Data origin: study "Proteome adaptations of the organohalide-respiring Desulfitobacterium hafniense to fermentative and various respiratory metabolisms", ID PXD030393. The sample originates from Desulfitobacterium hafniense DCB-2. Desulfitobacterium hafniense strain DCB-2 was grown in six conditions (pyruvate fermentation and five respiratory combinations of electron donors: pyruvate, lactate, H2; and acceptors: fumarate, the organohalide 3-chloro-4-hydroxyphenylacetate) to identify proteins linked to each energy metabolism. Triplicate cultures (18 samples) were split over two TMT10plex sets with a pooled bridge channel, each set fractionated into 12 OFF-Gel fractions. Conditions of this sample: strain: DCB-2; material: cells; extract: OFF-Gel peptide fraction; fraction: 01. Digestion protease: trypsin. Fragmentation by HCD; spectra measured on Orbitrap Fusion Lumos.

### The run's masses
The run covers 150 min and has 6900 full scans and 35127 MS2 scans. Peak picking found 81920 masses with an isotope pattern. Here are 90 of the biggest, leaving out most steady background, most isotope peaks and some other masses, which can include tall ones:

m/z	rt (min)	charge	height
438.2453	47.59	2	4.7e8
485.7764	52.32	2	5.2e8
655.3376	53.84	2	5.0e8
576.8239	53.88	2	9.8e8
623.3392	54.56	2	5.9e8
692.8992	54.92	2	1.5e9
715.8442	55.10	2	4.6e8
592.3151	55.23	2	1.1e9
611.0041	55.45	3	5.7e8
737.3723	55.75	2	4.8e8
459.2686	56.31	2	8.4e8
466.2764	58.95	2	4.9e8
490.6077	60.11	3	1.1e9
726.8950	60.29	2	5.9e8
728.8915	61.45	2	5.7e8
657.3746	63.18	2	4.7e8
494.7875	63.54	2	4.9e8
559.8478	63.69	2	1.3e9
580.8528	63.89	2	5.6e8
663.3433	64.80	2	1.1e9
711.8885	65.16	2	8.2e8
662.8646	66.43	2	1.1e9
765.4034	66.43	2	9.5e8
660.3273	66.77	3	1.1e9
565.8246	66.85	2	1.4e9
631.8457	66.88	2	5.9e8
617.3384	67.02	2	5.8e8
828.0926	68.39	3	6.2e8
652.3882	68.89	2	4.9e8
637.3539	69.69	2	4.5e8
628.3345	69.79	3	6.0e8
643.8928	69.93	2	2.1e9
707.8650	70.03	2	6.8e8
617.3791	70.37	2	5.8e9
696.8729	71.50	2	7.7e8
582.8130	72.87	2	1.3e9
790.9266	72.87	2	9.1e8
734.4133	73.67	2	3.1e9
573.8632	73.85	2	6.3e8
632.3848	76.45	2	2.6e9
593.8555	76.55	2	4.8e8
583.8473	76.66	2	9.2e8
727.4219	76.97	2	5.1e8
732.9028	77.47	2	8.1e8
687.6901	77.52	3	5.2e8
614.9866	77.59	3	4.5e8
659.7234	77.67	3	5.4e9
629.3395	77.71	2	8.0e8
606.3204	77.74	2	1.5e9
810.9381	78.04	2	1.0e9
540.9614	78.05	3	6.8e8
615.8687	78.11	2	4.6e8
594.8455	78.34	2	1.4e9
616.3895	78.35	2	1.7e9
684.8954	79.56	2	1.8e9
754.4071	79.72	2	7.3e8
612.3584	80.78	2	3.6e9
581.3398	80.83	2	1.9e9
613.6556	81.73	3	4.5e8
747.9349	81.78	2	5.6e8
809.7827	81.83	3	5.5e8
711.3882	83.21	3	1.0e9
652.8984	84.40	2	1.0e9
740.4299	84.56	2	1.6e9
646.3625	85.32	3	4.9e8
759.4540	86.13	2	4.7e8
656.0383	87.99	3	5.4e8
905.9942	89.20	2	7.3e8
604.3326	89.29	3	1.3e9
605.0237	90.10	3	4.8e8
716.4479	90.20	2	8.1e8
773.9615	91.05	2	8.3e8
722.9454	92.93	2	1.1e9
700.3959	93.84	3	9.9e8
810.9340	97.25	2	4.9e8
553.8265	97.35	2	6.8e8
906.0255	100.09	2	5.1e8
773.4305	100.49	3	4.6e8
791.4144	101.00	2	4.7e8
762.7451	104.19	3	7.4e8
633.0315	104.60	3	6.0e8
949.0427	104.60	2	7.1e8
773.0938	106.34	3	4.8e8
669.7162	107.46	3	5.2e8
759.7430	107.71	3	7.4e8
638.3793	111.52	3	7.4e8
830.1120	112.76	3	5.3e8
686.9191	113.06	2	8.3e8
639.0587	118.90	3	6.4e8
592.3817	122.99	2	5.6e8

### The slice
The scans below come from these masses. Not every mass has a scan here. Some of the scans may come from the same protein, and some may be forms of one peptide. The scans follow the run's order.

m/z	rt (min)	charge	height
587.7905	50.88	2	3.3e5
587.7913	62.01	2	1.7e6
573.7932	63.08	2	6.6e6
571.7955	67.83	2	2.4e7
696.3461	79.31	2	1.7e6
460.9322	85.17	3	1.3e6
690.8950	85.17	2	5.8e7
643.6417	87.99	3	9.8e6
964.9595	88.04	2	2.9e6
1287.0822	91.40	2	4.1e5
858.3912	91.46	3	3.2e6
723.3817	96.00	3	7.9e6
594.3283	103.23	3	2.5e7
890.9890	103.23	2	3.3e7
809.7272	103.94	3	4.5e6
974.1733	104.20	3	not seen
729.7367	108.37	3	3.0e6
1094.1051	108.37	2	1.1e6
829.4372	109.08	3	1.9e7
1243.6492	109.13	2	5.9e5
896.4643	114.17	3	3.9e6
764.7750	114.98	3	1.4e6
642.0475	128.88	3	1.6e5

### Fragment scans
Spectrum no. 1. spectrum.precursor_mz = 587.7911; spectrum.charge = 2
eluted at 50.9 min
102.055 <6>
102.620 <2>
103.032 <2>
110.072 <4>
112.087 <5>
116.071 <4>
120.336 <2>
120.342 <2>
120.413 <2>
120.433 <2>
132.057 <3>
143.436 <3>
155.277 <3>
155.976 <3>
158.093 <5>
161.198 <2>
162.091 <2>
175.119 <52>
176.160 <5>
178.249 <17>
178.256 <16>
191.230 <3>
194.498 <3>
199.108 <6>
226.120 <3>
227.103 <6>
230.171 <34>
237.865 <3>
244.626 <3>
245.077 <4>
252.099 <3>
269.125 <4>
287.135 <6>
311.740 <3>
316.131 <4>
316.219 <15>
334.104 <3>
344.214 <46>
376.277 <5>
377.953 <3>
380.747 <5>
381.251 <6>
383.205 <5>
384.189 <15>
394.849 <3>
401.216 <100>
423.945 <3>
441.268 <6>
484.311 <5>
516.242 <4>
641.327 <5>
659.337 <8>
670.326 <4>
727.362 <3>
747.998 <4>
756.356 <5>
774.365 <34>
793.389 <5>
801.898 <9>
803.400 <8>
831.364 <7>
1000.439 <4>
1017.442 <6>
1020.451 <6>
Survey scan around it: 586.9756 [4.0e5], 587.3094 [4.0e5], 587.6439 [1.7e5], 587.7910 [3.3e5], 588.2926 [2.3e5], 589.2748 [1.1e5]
Putative peptide: [TMT6plex]-NPW[Dioxidation]DPER, 0.90
Protein: Glutamyl-tRNA(Gln) amidotransferase subunit A (gatA, B8FP46)
Peak assignments:
y3: 401.22
y1: 175.12
b1: 344.21
cleaved tag: 230.17
b4: 774.37
a1: 316.22
y3-NH3: 384.19
b3: 659.34
y6: 831.36
b2: 441.27
internal PE-CO: 199.11
immonium E: 102.06
y2-NH3: 287.14
internal PE: 227.10
y3-H2O: 383.21
y1-NH3: 158.09
b4-H2O: 756.36
b3-H2O: 641.33
immonium R-NH3: 112.09
internal PW[Dioxidation]: 316.13
y4: 516.24
internal W[Dioxidation]D: 334.10

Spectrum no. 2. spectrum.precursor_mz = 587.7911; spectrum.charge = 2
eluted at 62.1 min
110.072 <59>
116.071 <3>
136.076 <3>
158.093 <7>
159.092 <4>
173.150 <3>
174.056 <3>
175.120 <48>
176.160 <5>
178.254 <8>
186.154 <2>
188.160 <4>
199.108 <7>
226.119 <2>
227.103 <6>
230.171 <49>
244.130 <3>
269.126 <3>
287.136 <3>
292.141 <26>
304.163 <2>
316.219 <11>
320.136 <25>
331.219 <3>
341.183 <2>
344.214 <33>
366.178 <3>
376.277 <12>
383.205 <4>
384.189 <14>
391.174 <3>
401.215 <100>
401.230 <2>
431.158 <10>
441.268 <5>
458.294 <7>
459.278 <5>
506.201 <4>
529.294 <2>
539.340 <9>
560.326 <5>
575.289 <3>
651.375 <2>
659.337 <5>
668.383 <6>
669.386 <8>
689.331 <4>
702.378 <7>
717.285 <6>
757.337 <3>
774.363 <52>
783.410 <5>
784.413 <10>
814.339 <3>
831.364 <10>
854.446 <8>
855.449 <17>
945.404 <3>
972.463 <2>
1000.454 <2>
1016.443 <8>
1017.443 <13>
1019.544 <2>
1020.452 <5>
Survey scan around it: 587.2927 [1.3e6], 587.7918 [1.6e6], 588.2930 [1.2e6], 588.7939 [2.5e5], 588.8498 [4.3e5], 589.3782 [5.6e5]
The same precursor as scan 1, but 11 min later. The peaks in common include that scan's b1, b2, b3, b4, y1, y3 and y6.
Putative peptide: [TMT6plex]-NPW[Dioxidation]DPER, 0.90
Protein: Glutamyl-tRNA(Gln) amidotransferase subunit A (gatA, B8FP46)
Peak assignments:
y3: 401.22
b4: 774.36
cleaved tag: 230.17
y1: 175.12
b1: 344.21
y3-NH3: 384.19
a1: 316.22
y6: 831.36
internal PW[Dioxidation]D: 431.16
internal PE-CO: 199.11
y1-NH3: 158.09
internal PE: 227.10
y5-NH3: 717.29
b2: 441.27
b3: 659.34
y3-H2O: 383.21
immonium W: 159.09
b4-NH3: 757.34
y2-NH3: 287.14
y6-NH3: 814.34
y2: 304.16
a6: 972.46
b6: 1000.45

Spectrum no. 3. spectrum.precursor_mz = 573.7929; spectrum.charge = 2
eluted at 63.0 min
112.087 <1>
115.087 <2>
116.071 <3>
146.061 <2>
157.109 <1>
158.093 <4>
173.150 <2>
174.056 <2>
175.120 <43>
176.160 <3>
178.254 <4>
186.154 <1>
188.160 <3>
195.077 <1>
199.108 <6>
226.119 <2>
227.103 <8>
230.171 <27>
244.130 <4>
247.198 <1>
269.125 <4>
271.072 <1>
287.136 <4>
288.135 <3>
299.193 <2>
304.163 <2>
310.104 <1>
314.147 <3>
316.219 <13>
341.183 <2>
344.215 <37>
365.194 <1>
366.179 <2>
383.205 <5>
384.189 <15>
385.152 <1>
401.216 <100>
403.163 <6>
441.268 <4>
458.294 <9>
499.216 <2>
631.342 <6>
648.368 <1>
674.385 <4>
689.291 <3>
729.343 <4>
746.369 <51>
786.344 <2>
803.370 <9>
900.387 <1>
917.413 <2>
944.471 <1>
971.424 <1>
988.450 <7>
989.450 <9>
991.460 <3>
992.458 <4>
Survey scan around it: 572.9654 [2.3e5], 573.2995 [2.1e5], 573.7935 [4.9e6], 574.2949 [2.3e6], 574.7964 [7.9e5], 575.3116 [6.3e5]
Against scan 1, this peptide measures about 28.00 Da lighter. Recurring here: that scan's b1, b2, y1 and y3. Shifted by that mass: scan 1's b3 to 631.34, b4 to 746.37, y6 to 803.37.
Putative peptide: [TMT6plex]-NPW[Trp->Kynurenin]DPER, 0.90
Protein: Glutamyl-tRNA(Gln) amidotransferase subunit A (gatA, B8FP46)
Peak assignments:
y3: 401.22
b4: 746.37
y1: 175.12
b1: 344.22
cleaved tag: 230.17
y3-NH3: 384.19
a1: 316.22
y6: 803.37
internal PE: 227.10
b3: 631.34
internal PW[Trp->Kynurenin]D: 403.16
internal PE-CO: 199.11
y3-H2O: 383.21
y1-NH3: 158.09
b2: 441.27
b4-NH3: 729.34
y2-NH3: 287.14
y5-NH3: 689.29
internal PW[Trp->Kynurenin]: 288.14
y4-NH3: 499.22
y2: 304.16
y6-NH3: 786.34
immonium R-NH3: 112.09
y1-H2O: 157.11

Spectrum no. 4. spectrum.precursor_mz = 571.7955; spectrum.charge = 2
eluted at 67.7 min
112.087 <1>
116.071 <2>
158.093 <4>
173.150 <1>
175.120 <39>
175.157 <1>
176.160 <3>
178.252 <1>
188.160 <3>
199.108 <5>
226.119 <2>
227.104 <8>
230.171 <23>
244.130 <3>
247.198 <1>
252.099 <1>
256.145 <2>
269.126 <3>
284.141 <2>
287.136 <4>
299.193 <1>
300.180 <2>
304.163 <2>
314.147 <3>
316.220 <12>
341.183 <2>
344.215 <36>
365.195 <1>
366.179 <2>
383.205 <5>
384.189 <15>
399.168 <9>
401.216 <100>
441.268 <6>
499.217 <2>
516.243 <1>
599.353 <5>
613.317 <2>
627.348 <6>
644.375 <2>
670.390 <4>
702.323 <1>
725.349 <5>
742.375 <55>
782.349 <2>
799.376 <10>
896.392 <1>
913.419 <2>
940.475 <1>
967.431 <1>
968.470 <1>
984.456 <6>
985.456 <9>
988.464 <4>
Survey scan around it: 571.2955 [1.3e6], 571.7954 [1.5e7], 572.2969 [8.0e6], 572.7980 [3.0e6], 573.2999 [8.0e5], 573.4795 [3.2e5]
Against scan 3, this peptide measures about 3.99 Da lighter. Shared peaks include that scan's b1, b2, y1, y2 and y3. Moved by the same mass: scan 3's b3 to 627.35, b4 to 742.38, y6 to 799.38.
Putative peptide: [TMT6plex]-NPWDPER, 0.99
Protein: Glutamyl-tRNA(Gln) amidotransferase subunit A (gatA, B8FP46)
Peak assignments:
y3: 401.22
b4: 742.38
y1: 175.12
b1: 344.22
cleaved tag: 230.17
y3-NH3: 384.19
a1: 316.22
y6: 799.38
internal PWD: 399.17
internal PE: 227.10
b3: 627.35
b2: 441.27
a3: 599.35
y3-H2O: 383.21
internal PE-CO: 199.11
b4-NH3: 725.35
y2-NH3: 287.14
y1-NH3: 158.09
internal PW-CO: 256.15
y4-NH3: 499.22
internal PW: 284.14
y2: 304.16
y6-NH3: 782.35
y5: 702.32
b6: 968.47
y4: 516.24
a6: 940.48
immonium R-NH3: 112.09

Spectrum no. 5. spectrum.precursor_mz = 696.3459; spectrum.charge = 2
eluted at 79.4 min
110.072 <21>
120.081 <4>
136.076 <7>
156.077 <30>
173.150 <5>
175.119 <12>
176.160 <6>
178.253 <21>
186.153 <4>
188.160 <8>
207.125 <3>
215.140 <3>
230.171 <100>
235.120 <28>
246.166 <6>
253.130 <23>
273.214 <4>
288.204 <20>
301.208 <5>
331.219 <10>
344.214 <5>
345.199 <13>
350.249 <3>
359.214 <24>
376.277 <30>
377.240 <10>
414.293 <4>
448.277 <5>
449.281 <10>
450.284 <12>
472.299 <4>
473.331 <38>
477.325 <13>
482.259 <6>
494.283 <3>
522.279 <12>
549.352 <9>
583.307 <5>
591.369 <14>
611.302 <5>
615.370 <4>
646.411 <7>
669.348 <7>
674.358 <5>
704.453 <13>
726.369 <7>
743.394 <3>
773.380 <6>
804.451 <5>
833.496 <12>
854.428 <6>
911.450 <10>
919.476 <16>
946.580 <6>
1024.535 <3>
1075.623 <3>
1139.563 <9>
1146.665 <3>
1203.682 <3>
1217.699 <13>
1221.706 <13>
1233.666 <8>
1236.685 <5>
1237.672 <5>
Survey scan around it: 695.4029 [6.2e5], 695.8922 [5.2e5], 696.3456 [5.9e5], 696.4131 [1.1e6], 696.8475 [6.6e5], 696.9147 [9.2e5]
Putative peptide: [TMT6plex]-EYFGQGLDPH, 0.99
Protein: Glutamyl-tRNA(Gln) amidotransferase subunit A (gatA, B8FP46)
Peak assignments:
cleaved tag: 230.17
y1: 156.08
y2-H2O: 235.12
b1: 359.21
y2: 253.13
immonium H: 110.07
b2: 522.28
b6: 911.45
a1: 331.22
b8: 1139.56
b4: 726.37
b3: 669.35
immonium Y: 136.08
b5: 854.43
immonium F: 120.08
a2: 494.28
b7: 1024.54

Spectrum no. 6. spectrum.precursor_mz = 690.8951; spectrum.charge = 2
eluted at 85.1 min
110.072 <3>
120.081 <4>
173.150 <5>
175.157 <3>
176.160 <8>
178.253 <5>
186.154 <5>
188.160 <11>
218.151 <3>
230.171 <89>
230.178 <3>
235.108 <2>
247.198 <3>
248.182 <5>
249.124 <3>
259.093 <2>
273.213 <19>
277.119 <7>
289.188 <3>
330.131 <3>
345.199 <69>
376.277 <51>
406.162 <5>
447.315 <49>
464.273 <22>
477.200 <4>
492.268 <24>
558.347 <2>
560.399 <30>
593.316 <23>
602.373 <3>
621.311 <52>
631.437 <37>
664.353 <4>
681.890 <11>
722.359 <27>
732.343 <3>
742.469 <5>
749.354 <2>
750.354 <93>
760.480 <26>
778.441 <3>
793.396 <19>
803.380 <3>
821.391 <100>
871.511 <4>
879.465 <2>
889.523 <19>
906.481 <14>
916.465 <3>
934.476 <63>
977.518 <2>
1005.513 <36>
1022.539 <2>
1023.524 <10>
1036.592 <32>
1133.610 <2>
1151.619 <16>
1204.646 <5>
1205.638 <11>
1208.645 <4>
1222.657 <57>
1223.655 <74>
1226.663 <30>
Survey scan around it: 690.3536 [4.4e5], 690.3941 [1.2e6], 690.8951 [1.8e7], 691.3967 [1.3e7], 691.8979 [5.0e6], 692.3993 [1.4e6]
Putative peptide: [TMT6plex]-DFEEALAK[TMT6plex], 0.99
Protein: Glutamyl-tRNA(Gln) amidotransferase subunit A (gatA, B8FP46)
Peak assignments:
b5: 821.39
b4: 750.35
cleaved tag: 230.17
b1: 345.20
b6: 934.48
b3: 621.31
y1: 376.28
y2: 447.32
y4: 631.44
b7: 1005.51
y7: 1036.59
y3: 560.40
a4: 722.36
y5: 760.48
b2: 492.27
a3: 593.32
a2: 464.27
a5: 793.40
y6: 889.52
a6: 906.48
precursor-H2O^2+: 681.89
internal FE: 277.12
y5-H2O: 742.47
internal FEE: 406.16
immonium F: 120.08
internal FEEA: 477.20
y6-H2O: 871.51
internal FE-CO: 249.12
b6-H2O: 916.47
b5-H2O: 803.38
internal EEA: 330.13
b4-H2O: 732.34
internal EE: 259.09
a7: 977.52

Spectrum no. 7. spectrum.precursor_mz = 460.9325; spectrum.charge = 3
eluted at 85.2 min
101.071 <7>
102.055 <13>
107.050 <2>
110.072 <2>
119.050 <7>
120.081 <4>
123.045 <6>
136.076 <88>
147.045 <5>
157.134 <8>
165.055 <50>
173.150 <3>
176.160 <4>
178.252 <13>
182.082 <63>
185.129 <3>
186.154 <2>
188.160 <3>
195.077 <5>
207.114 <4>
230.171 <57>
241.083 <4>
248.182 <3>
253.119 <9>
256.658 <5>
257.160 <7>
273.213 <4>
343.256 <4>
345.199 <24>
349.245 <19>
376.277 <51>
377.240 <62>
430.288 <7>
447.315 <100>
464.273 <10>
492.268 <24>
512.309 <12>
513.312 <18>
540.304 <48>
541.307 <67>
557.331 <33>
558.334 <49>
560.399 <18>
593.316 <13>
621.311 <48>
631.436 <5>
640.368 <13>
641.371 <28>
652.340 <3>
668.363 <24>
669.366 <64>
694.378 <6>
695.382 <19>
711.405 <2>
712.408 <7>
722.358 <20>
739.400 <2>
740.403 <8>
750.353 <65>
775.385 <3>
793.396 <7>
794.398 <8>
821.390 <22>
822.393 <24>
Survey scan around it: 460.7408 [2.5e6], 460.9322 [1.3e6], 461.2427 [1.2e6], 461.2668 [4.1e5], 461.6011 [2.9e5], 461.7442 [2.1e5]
The same neutral mass as scan 6, at another charge and at about the same time. Shared peaks include that scan's b2, b3, b4, b5, y1, y2, y3 and y4.
Putative peptide: [TMT6plex]-DFEEALAK[TMT6plex], 0.99
Protein: Glutamyl-tRNA(Gln) amidotransferase subunit A (gatA, B8FP46)
Peak assignments:
y2: 447.32
b4: 750.35
cleaved tag: 230.17
y1: 376.28
b3: 621.31
b2: 492.27
b1: 345.20
b5: 821.39
a4: 722.36
y3: 560.40
immonium E: 102.06
a3: 593.32
a2: 464.27
y2-NH3: 430.29
a5: 793.40
y4: 631.44
immonium F: 120.08

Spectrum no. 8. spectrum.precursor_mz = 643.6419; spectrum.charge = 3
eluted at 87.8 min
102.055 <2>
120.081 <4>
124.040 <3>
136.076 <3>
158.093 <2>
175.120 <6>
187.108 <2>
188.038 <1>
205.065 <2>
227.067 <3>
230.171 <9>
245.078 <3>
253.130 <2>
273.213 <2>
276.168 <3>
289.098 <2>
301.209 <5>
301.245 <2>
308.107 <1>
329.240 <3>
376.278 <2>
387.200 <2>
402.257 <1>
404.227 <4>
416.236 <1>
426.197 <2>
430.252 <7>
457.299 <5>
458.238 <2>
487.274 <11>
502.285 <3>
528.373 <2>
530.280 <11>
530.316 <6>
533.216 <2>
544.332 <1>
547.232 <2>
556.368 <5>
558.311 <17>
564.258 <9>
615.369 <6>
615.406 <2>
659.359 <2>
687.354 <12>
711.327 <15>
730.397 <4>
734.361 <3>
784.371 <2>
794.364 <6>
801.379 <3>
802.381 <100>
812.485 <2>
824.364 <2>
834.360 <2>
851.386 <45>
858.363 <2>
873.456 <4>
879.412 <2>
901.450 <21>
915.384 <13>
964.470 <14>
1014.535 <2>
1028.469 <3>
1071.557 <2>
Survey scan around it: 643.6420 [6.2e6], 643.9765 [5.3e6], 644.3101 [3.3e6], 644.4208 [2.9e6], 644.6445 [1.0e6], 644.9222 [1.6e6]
Putative peptide: [TMT6plex]-AEGAEDVIGM[Oxidation]FC[Carbamidomethyl]QTR, 0.99
Protein: Glutamyl-tRNA(Gln) amidotransferase subunit A (gatA, B8FP46)
Peak assignments:
b6: 802.38
y7-CH4SO: 851.39
b7: 901.45
b4: 558.31
y5: 711.33
y8-CH4SO: 964.47
y7: 915.38
b5: 687.35
b3: 487.27
y4: 564.26
cleaved tag: 230.17
b2: 430.25
y6-CH4SO: 794.36
y1: 175.12
a4: 530.32
b1: 301.21
y3: 404.23
a7: 873.46
immonium F: 120.08
y8: 1028.47
y2: 276.17
internal ED-H2O: 227.07
internal ED: 245.08
immonium E: 102.06
a5: 659.36
internal GM[Oxidation]: 205.07
internal C[Carbamidomethyl]Q: 289.10
y4-NH3: 547.23
y6: 858.36
b9: 1071.56
y3-NH3: 387.20
b6-H2O: 784.37
y1-NH3: 158.09
b8: 1014.54
a1: 273.21
a2: 402.26
internal FC[Carbamidomethyl]: 308.11

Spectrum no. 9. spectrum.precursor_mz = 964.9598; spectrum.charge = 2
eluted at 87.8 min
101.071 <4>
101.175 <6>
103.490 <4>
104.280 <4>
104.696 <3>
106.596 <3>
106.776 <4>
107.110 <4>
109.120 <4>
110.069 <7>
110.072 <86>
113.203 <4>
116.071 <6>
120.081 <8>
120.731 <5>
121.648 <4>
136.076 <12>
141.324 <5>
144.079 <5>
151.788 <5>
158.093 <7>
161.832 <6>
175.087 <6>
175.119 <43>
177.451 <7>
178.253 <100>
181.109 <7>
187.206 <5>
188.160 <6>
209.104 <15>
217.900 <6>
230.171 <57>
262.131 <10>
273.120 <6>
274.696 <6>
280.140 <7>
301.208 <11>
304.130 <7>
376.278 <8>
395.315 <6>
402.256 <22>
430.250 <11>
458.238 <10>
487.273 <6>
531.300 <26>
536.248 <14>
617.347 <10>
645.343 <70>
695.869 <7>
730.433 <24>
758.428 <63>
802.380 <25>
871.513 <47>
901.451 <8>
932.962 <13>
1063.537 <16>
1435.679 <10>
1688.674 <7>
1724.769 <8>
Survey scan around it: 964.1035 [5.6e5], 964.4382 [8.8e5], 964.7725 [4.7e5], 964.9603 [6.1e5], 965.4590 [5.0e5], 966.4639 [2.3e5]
The same neutral mass as scan 8, in a different charge state and at about the same time. The peaks in common include scan 8's b1, b2, b3, b6, b7 and y1.
Putative peptide: [TMT6plex]-AEGAEDVIGM[Oxidation]FC[Carbamidomethyl]QTR, 0.90
Protein: Glutamyl-tRNA(Gln) amidotransferase subunit A (gatA, B8FP46)
Peak assignments:
cleaved tag: 230.17
y1: 175.12
b6: 802.38
a2: 402.26
y9-CH4SO: 1063.54
precursor-CH4SO^2+: 932.96
b1: 301.21
b2: 430.25
b7: 901.45
immonium F: 120.08
y1-NH3: 158.09
b3: 487.27
immonium Q: 101.07

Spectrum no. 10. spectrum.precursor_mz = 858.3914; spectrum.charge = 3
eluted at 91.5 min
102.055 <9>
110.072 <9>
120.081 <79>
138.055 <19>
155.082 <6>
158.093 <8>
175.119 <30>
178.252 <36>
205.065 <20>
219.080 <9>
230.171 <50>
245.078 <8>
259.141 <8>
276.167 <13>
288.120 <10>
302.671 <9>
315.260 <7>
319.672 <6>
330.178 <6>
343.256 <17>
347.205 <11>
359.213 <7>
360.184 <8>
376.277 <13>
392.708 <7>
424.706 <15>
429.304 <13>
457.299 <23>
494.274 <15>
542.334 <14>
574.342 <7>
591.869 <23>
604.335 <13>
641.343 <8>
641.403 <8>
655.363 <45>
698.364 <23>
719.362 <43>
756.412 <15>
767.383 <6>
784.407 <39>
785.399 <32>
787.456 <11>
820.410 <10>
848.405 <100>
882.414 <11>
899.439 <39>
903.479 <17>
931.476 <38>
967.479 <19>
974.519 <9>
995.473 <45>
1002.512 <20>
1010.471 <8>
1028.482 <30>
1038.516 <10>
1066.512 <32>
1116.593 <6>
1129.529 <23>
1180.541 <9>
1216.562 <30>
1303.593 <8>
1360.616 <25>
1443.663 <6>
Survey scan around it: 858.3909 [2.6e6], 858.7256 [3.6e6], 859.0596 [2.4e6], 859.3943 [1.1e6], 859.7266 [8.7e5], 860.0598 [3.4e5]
Putative peptide: [TMT6plex]-LNM[Oxidation]DEFAM[Oxidation]GSSTENSGFFATR, 0.99
Protein: Glutamyl-tRNA(Gln) amidotransferase subunit A (gatA, B8FP46)
Peak assignments:
b5: 848.41
immonium F: 120.08
cleaved tag: 230.17
b4-CH4SO: 655.36
b6: 995.47
b4: 719.36
b5-CH4SO: 784.41
y8: 899.44
b6-CH4SO: 931.48
b7: 1066.51
y7: 785.40
y9: 1028.48
y1: 175.12
y11: 1216.56
y13: 1360.62
y10: 1129.53
b2: 457.30
y6: 698.36
internal M[Oxidation]G: 205.07
b7-CH4SO: 1002.51
a6: 967.48
b1: 343.26
y4: 494.27
b3: 604.34
a2: 429.30
y2: 276.17
y3: 347.21
y8-NH3: 882.41
a5: 820.41
a7: 1038.52
immonium E: 102.06
internal AM[Oxidation]: 219.08
y9-H2O: 1010.47
y2-NH3: 259.14
y5: 641.34
y12: 1303.59
y1-NH3: 158.09
internal DE: 245.08
a1: 315.26
y7-H2O: 767.38
y14-CH4SO: 1443.66
y3-NH3: 330.18

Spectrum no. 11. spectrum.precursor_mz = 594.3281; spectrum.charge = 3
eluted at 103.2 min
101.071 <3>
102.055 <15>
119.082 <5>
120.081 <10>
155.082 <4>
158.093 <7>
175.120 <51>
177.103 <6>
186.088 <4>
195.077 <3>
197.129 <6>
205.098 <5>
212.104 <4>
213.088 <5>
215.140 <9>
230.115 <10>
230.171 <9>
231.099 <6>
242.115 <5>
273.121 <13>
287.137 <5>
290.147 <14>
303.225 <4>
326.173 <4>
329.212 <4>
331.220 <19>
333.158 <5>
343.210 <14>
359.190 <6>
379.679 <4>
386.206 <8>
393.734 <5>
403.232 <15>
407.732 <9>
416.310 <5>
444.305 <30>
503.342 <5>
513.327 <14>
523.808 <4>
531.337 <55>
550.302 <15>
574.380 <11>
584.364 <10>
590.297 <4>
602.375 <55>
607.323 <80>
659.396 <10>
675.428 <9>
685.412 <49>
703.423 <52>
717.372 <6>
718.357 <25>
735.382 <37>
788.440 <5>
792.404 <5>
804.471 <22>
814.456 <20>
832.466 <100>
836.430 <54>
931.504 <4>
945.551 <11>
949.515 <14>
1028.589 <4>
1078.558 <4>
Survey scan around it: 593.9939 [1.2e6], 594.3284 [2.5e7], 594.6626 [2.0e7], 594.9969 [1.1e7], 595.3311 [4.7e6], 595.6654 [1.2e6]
Putative peptide: [TMT6plex]-TLSATELTQGFLDR, 0.99
Protein: Glutamyl-tRNA(Gln) amidotransferase subunit A (gatA, B8FP46)
Peak assignments:
b6: 832.47
y5: 607.32
b3: 531.34
b4: 602.38
y7: 836.43
b5: 703.42
y1: 175.12
b5-H2O: 685.41
y6: 735.38
b2: 444.31
y6-NH3: 718.36
a6: 804.47
b6-H2O: 814.46
b1: 331.22
y3: 403.23
y4: 550.30
immonium E: 102.06
y8: 949.52
y2: 290.15
b3-H2O: 513.33
y2-NH3: 273.12
b7: 945.55
a4: 574.38
internal TQ: 230.12
b4-H2O: 584.36
immonium F: 120.08
internal LT: 215.14
cleaved tag: 230.17
a5: 675.43
y3-NH3: 386.21
y1-NH3: 158.09
internal GF-CO: 177.10
y6-H2O: 717.37
internal TE: 231.10
internal LT-H2O: 197.13
y6-H2O^2+: 359.19
internal TQG: 287.14
internal TE-H2O: 213.09
a3: 503.34
internal GF: 205.10
internal QGF: 333.16
a2: 416.31
y8-H2O: 931.50
a1: 303.23
internal TQ-H2O: 212.10
internal QG: 186.09
y9: 1078.56
b8-H2O: 1028.59
immonium Q: 101.07

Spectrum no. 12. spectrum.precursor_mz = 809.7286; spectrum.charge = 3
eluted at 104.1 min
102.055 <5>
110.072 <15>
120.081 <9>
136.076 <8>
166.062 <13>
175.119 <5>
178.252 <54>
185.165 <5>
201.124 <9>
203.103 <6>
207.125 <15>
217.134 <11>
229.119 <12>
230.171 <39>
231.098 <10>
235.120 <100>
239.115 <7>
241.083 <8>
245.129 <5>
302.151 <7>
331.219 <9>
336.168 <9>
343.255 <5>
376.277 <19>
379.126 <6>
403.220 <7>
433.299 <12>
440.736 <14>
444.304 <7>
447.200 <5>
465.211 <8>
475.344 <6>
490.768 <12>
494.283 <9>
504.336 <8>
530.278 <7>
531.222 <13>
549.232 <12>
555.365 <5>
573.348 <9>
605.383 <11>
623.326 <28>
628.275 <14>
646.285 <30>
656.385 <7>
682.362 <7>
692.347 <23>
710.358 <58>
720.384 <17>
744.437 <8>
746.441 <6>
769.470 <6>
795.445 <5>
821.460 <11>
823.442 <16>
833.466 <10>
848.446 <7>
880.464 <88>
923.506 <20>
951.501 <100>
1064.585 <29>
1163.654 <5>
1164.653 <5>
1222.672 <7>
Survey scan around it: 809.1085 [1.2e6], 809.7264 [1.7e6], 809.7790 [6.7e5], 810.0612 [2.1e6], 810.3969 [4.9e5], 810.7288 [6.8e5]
Putative peptide: [TMT6plex]-TYESLGAIVEEC[Carbamidomethyl]SLPHTEY, 0.99
Protein: Glutamyl-tRNA(Gln) amidotransferase subunit A (gatA, B8FP46)
Peak assignments:
internal PH: 235.12
b7: 951.50
b6: 880.46
b4: 710.36
cleaved tag: 230.17
y5: 646.29
b8: 1064.59
b3: 623.33
b4-H2O: 692.35
a7: 923.51
b5: 823.44
internal PH-CO: 207.13
immonium H: 110.07
y5-H2O: 628.28
y4-H2O: 531.22
internal VE: 229.12
y4: 549.23
internal TE: 231.10
b2: 494.28
internal SL: 201.12
internal PHT: 336.17
b1: 331.22
immonium Y: 136.08
internal PHTE: 465.21
internal HT: 239.12
a4: 682.36
internal TE-CO: 203.10
a5: 795.45
b9 isotope: 1164.65
b9: 1163.65
immonium E: 102.06

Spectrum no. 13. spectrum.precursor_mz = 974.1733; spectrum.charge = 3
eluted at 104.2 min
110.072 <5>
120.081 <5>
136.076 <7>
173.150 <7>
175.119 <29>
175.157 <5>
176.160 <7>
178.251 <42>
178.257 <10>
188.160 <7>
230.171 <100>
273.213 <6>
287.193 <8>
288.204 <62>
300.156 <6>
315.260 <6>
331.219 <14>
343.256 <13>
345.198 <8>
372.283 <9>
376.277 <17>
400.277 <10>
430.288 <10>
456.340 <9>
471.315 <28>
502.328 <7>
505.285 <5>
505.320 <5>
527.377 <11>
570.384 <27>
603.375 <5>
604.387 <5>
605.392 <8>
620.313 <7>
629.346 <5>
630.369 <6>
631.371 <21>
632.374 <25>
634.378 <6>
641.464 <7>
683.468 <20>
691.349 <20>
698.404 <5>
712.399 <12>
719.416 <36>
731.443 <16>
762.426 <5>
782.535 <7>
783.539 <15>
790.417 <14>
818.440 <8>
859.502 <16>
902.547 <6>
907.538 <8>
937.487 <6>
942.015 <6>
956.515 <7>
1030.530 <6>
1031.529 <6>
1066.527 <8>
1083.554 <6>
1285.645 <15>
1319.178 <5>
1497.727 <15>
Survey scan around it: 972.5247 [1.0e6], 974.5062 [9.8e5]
Putative peptide: [TMT6plex]-DSTSAVFEK[TMT6plex]PDYTQFLTEDIR, 0.99
Protein: Glutamyl-tRNA(Gln) amidotransferase subunit A (gatA, B8FP46)
Peak assignments:
cleaved tag: 230.17
y2: 288.20
y1: 175.12
b5: 691.35
y10: 1285.65
y12: 1497.73
b6: 790.42
b9^2+: 712.40
b11^2+: 818.44
b8: 1066.53
b1: 345.20
b4: 620.31
immonium Y: 136.08
b7: 937.49
internal FEK[TMT6plex]: 634.38
immonium F: 120.08
a6: 762.43
a3: 505.29

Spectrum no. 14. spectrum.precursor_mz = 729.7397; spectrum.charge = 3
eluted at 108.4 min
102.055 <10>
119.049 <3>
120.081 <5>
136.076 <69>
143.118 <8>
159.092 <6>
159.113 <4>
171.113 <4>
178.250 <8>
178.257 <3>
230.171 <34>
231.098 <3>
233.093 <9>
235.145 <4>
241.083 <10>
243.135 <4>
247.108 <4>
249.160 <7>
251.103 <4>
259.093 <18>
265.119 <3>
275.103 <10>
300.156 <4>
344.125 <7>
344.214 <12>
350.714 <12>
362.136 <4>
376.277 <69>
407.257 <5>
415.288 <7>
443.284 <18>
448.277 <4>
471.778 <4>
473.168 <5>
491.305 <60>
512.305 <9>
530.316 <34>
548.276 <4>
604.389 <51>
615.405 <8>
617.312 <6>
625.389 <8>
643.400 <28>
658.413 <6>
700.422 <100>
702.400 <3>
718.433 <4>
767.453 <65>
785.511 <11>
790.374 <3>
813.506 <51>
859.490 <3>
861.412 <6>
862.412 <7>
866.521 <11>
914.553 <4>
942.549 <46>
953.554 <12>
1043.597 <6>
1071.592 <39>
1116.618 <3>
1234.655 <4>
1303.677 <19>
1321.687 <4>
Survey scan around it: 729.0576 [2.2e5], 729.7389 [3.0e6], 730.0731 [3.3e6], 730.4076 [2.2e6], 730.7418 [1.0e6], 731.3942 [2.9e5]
Putative peptide: [TMT6plex]-NVSIGIEEYSVYLDK[TMT6plex], 0.99
Protein: Agmatinase (Dhaf_0178, B8FZG3)
Peak assignments:
b5: 700.42
immonium Y: 136.08
y1: 376.28
y4: 767.45
y2: 491.31
y3: 604.39
b6: 813.51
b7: 942.55
b8: 1071.59
cleaved tag: 230.17
b3: 530.32
b4: 643.40
b10-H2O: 1303.68
b2: 443.28
internal EE: 259.09
y6: 953.55
b1: 344.21
a6: 785.51
y5: 866.52
immonium E: 102.06
internal EE-H2O: 241.08
internal YS-H2O: 233.09
b3-H2O: 512.31
a4: 615.41
internal IG-CO: 143.12
b4-H2O: 625.39
a2: 415.29
a8: 1043.60
internal IE: 243.14
b9: 1234.66
internal GIE: 300.16
internal IG: 171.11
a7: 914.55
b10: 1321.69
internal YS: 251.10
internal EE-CO: 231.10
y7: 1116.62

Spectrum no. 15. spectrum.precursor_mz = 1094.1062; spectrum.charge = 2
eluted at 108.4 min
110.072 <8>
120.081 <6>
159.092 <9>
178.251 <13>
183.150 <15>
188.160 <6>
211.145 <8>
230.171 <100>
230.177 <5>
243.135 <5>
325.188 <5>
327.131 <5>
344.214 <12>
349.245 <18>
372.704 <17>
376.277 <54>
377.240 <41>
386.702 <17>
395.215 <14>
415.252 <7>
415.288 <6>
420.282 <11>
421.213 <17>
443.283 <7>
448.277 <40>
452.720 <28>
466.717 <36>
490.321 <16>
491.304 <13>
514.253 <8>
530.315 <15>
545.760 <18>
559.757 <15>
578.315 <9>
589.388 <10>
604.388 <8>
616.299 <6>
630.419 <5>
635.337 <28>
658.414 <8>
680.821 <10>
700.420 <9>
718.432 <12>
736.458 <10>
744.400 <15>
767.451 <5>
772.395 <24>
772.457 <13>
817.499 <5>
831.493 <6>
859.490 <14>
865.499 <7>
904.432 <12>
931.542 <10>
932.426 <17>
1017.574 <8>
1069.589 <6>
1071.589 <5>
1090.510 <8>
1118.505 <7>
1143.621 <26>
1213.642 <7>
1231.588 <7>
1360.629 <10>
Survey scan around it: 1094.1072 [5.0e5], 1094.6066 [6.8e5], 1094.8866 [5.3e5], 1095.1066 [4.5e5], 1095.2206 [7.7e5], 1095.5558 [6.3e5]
The same neutral mass as scan 14, at another charge and at about the same time. Recurring here: scan 14's b2, b3, b5, b8, y1, y2, y3 and y4.
Putative peptide: [TMT6plex]-NVSIGIEEYSVYLDK[TMT6plex], 0.99
Protein: Agmatinase (Dhaf_0178, B8FZG3)
Peak assignments:
cleaved tag: 230.17
y1: 376.28
y10^2+: 744.40
b3: 530.32
y2: 491.30
b1: 344.21
b5: 700.42
y3: 604.39
b2: 443.28
a2: 415.29
b8: 1071.59
y4: 767.45
Probably mixed in: [TMT6plex]-GQYGHC[Carbamidomethyl]WIEIEPLEQGSGFEFVNK[TMT6plex] (3+, m/z 1094.89): b2 415.25, y2 490.32, b3 578.32, y3 589.39, b4 635.34, y4 736.46, b5 772.40, y5 865.50, b6 932.43, y7 1069.59, b7 1118.51, y9 1213.64, b8 1231.59, b9 1360.63

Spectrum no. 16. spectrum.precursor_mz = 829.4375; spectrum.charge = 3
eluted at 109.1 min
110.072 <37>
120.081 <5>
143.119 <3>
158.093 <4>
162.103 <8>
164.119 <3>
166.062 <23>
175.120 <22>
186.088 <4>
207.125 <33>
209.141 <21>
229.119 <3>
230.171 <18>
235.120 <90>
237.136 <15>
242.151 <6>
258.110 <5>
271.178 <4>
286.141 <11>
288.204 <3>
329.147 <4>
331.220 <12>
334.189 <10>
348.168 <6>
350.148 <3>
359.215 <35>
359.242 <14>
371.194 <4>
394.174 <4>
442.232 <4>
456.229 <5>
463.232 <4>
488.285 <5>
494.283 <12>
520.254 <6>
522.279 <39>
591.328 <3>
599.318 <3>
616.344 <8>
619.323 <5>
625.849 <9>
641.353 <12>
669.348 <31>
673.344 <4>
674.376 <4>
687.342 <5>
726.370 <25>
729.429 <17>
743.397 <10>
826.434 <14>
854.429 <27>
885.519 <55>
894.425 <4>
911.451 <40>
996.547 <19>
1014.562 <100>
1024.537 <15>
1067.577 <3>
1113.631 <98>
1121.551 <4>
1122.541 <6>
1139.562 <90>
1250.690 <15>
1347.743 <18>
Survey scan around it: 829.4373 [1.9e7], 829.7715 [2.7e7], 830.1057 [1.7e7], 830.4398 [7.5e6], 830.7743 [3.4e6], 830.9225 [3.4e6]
Against scan 5, this peptide measures about 1094.61 Da heavier. Shared peaks include scan 5's b1, b2, b3, b4, b5, b6, b7 and b8. Shifted by that mass: that scan's y1 to 1250.69 (y11 here), y2 to 1347.74 (y12 here).
Putative peptide: [TMT6plex]-EYFGQGLDPHVEGVLQEALR, 0.99
Protein: Glutamyl-tRNA(Gln) amidotransferase subunit A (gatA, B8FP46)
Peak assignments:
y9: 1014.56
y10: 1113.63
internal PH: 235.12
b8: 1139.56
y8: 885.52
b6: 911.45
b2: 522.28
immonium H: 110.07
b1: 359.22
internal PH-CO: 207.13
b3: 669.35
b5: 854.43
b4: 726.37
y1: 175.12
internal HV-CO: 209.14
y9-H2O: 996.55
y12: 1347.74
cleaved tag: 230.17
y6: 729.43
b7: 1024.54
y11: 1250.69
internal HV: 237.14
y3: 359.24
a5: 826.43
a3: 641.35
a1: 331.22
a2: 494.28
internal GLD: 286.14
internal PHV: 334.19
y11^2+: 625.85
y5: 616.34
b8-NH3: 1122.54
internal PHVEG: 520.25
internal LQ: 242.15
b10^2+: 687.34
immonium F: 120.08
internal PHVEGV: 619.32
internal QE: 258.11
y4: 488.29
y2-NH3: 271.18
y1-NH3: 158.09
b6-NH3: 894.43
internal LDPH: 463.23
internal GQ: 186.09
internal QEA: 329.15
y12^2+: 674.38
b8-H2O: 1121.55
internal LQE: 371.19
internal LQEA: 442.23
y5-NH3: 599.32
internal DPH: 350.15
internal LD: 229.12
y2: 288.20

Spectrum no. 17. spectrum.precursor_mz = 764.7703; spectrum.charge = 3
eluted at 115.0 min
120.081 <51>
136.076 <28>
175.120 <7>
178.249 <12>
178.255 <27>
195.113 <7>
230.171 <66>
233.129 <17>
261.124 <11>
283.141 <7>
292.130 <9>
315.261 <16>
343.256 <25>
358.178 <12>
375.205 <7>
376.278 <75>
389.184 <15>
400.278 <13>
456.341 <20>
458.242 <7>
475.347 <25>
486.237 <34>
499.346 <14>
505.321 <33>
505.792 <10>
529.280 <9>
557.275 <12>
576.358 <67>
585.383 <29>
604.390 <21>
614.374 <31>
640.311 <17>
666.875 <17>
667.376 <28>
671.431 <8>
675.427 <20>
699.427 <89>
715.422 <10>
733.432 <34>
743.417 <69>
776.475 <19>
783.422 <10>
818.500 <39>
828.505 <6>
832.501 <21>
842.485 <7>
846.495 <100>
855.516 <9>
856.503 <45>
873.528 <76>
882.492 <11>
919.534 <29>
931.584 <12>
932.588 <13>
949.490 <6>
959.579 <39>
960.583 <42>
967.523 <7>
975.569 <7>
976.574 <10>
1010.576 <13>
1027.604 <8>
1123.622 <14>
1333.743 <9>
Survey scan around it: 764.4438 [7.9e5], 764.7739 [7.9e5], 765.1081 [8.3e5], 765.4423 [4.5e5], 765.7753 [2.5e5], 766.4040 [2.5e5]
Putative peptide: [TMT6plex]-ILENFIPPYQ[Deamidated]ATVAEK[TMT6plex], 0.50; or [TMT6plex]-ILENFIPPYQATVAEK[TMT6plex] picked at isotope +1, 0.15
A deamidated peptide is hard to tell from a heavier isotope of the unmodified one.
Protein: Glutamyl-tRNA(Gln) amidotransferase subunit A (gatA, B8FP46), if the peptide is right
Peak assignments, taking the likeliest candidate:
b5: 846.50
b4: 699.43
y1: 376.28
y3: 576.36
cleaved tag: 230.17
immonium F: 120.08
b6 isotope: 960.58
b6: 959.58
a5: 818.50
y2: 505.32
b3: 585.38
immonium Y: 136.08
b1: 343.26
b2: 456.34
y4: 675.43
y5: 776.48
internal PY-CO: 233.13
a1: 315.26
a6 isotope: 932.59
internal PPY: 358.18
a6: 931.58
internal PY: 261.12
a4: 671.43
internal PP: 195.11
internal NFI: 375.21

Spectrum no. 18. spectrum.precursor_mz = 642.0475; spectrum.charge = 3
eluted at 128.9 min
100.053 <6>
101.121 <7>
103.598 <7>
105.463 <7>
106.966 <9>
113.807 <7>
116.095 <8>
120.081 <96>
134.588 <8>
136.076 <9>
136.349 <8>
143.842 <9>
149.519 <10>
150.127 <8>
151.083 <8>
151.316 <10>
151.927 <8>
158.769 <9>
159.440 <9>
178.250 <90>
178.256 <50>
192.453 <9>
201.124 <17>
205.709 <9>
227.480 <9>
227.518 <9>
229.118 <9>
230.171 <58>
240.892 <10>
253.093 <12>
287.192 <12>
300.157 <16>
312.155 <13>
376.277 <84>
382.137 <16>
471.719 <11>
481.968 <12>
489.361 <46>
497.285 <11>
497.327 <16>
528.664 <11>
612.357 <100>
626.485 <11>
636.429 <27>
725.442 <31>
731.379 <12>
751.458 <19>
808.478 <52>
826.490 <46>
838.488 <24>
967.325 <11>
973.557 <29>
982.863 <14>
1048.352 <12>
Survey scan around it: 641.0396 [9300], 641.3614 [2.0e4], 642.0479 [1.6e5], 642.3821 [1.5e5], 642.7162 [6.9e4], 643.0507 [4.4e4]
Putative peptide: [TMT6plex]-GPIDLTFLSDFIK[TMT6plex], 0.99
Protein: Polyphosphate kinase (ppk, B8FS05)
Peak assignments:
b4: 612.36
immonium F: 120.08
y1: 376.28
cleaved tag: 230.17
b6-H2O: 808.48
y2: 489.36
b6: 826.49
b5: 725.44
b7: 973.56
y3: 636.43
y5: 838.49
y4: 751.46
internal LS: 201.12
b3: 497.33
b1: 287.19
internal ID: 229.12

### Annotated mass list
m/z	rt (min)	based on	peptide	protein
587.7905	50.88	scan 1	[TMT6plex]-NPW[Dioxidation]DPER	gatA
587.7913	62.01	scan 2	[TMT6plex]-NPW[Dioxidation]DPER	gatA
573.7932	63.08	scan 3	[TMT6plex]-NPW[Trp->Kynurenin]DPER	gatA
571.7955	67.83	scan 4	[TMT6plex]-NPWDPER	gatA
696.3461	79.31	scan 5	[TMT6plex]-EYFGQGLDPH	gatA
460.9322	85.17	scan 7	[TMT6plex]-DFEEALAK[TMT6plex]	gatA
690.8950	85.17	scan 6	[TMT6plex]-DFEEALAK[TMT6plex]	gatA
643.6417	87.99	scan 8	[TMT6plex]-AEGAEDVIGM[Oxidation]FC[Carbamidomethyl]QTR	gatA
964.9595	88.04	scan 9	[TMT6plex]-AEGAEDVIGM[Oxidation]FC[Carbamidomethyl]QTR	gatA
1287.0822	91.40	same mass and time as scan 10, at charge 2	[TMT6plex]-LNM[Oxidation]DEFAM[Oxidation]GSSTENSGFFATR	gatA
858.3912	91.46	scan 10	[TMT6plex]-LNM[Oxidation]DEFAM[Oxidation]GSSTENSGFFATR	gatA
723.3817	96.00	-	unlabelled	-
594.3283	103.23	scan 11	[TMT6plex]-TLSATELTQGFLDR	gatA
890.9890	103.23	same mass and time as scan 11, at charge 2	[TMT6plex]-TLSATELTQGFLDR	gatA
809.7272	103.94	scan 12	[TMT6plex]-TYESLGAIVEEC[Carbamidomethyl]SLPHTEY	gatA
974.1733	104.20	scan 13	[TMT6plex]-DSTSAVFEK[TMT6plex]PDYTQFLTEDIR	gatA
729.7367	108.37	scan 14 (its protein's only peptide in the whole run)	[TMT6plex]-NVSIGIEEYSVYLDK[TMT6plex]	Agmatinase (B8FZG3) (rests on one peptide)
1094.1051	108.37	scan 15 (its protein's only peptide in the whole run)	[TMT6plex]-NVSIGIEEYSVYLDK[TMT6plex]	Agmatinase (B8FZG3) (rests on one peptide)
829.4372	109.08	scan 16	[TMT6plex]-EYFGQGLDPHVEGVLQEALR	gatA
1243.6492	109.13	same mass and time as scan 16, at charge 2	[TMT6plex]-EYFGQGLDPHVEGVLQEALR	gatA
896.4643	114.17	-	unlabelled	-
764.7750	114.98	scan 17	[TMT6plex]-ILENFIPPYQ[Deamidated]ATVAEK[TMT6plex] (uncertain)	gatA, if the peptide is right
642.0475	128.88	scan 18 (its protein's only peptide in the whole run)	[TMT6plex]-GPIDLTFLSDFIK[TMT6plex]	ppk (rests on one peptide)

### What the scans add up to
- Scans 1, 2, 3, 4, 5, 6, 7, 8, 9, 10, 11, 12, 13 and 16: 9 peptides of Glutamyl-tRNA(Gln) amidotransferase subunit A (gatA, B8FP46). These scans cover residues 19-32, 122-149, 237-257, 266-304, 333-347 and 388-395 of its 491 residues. Scan 17 may belong here too.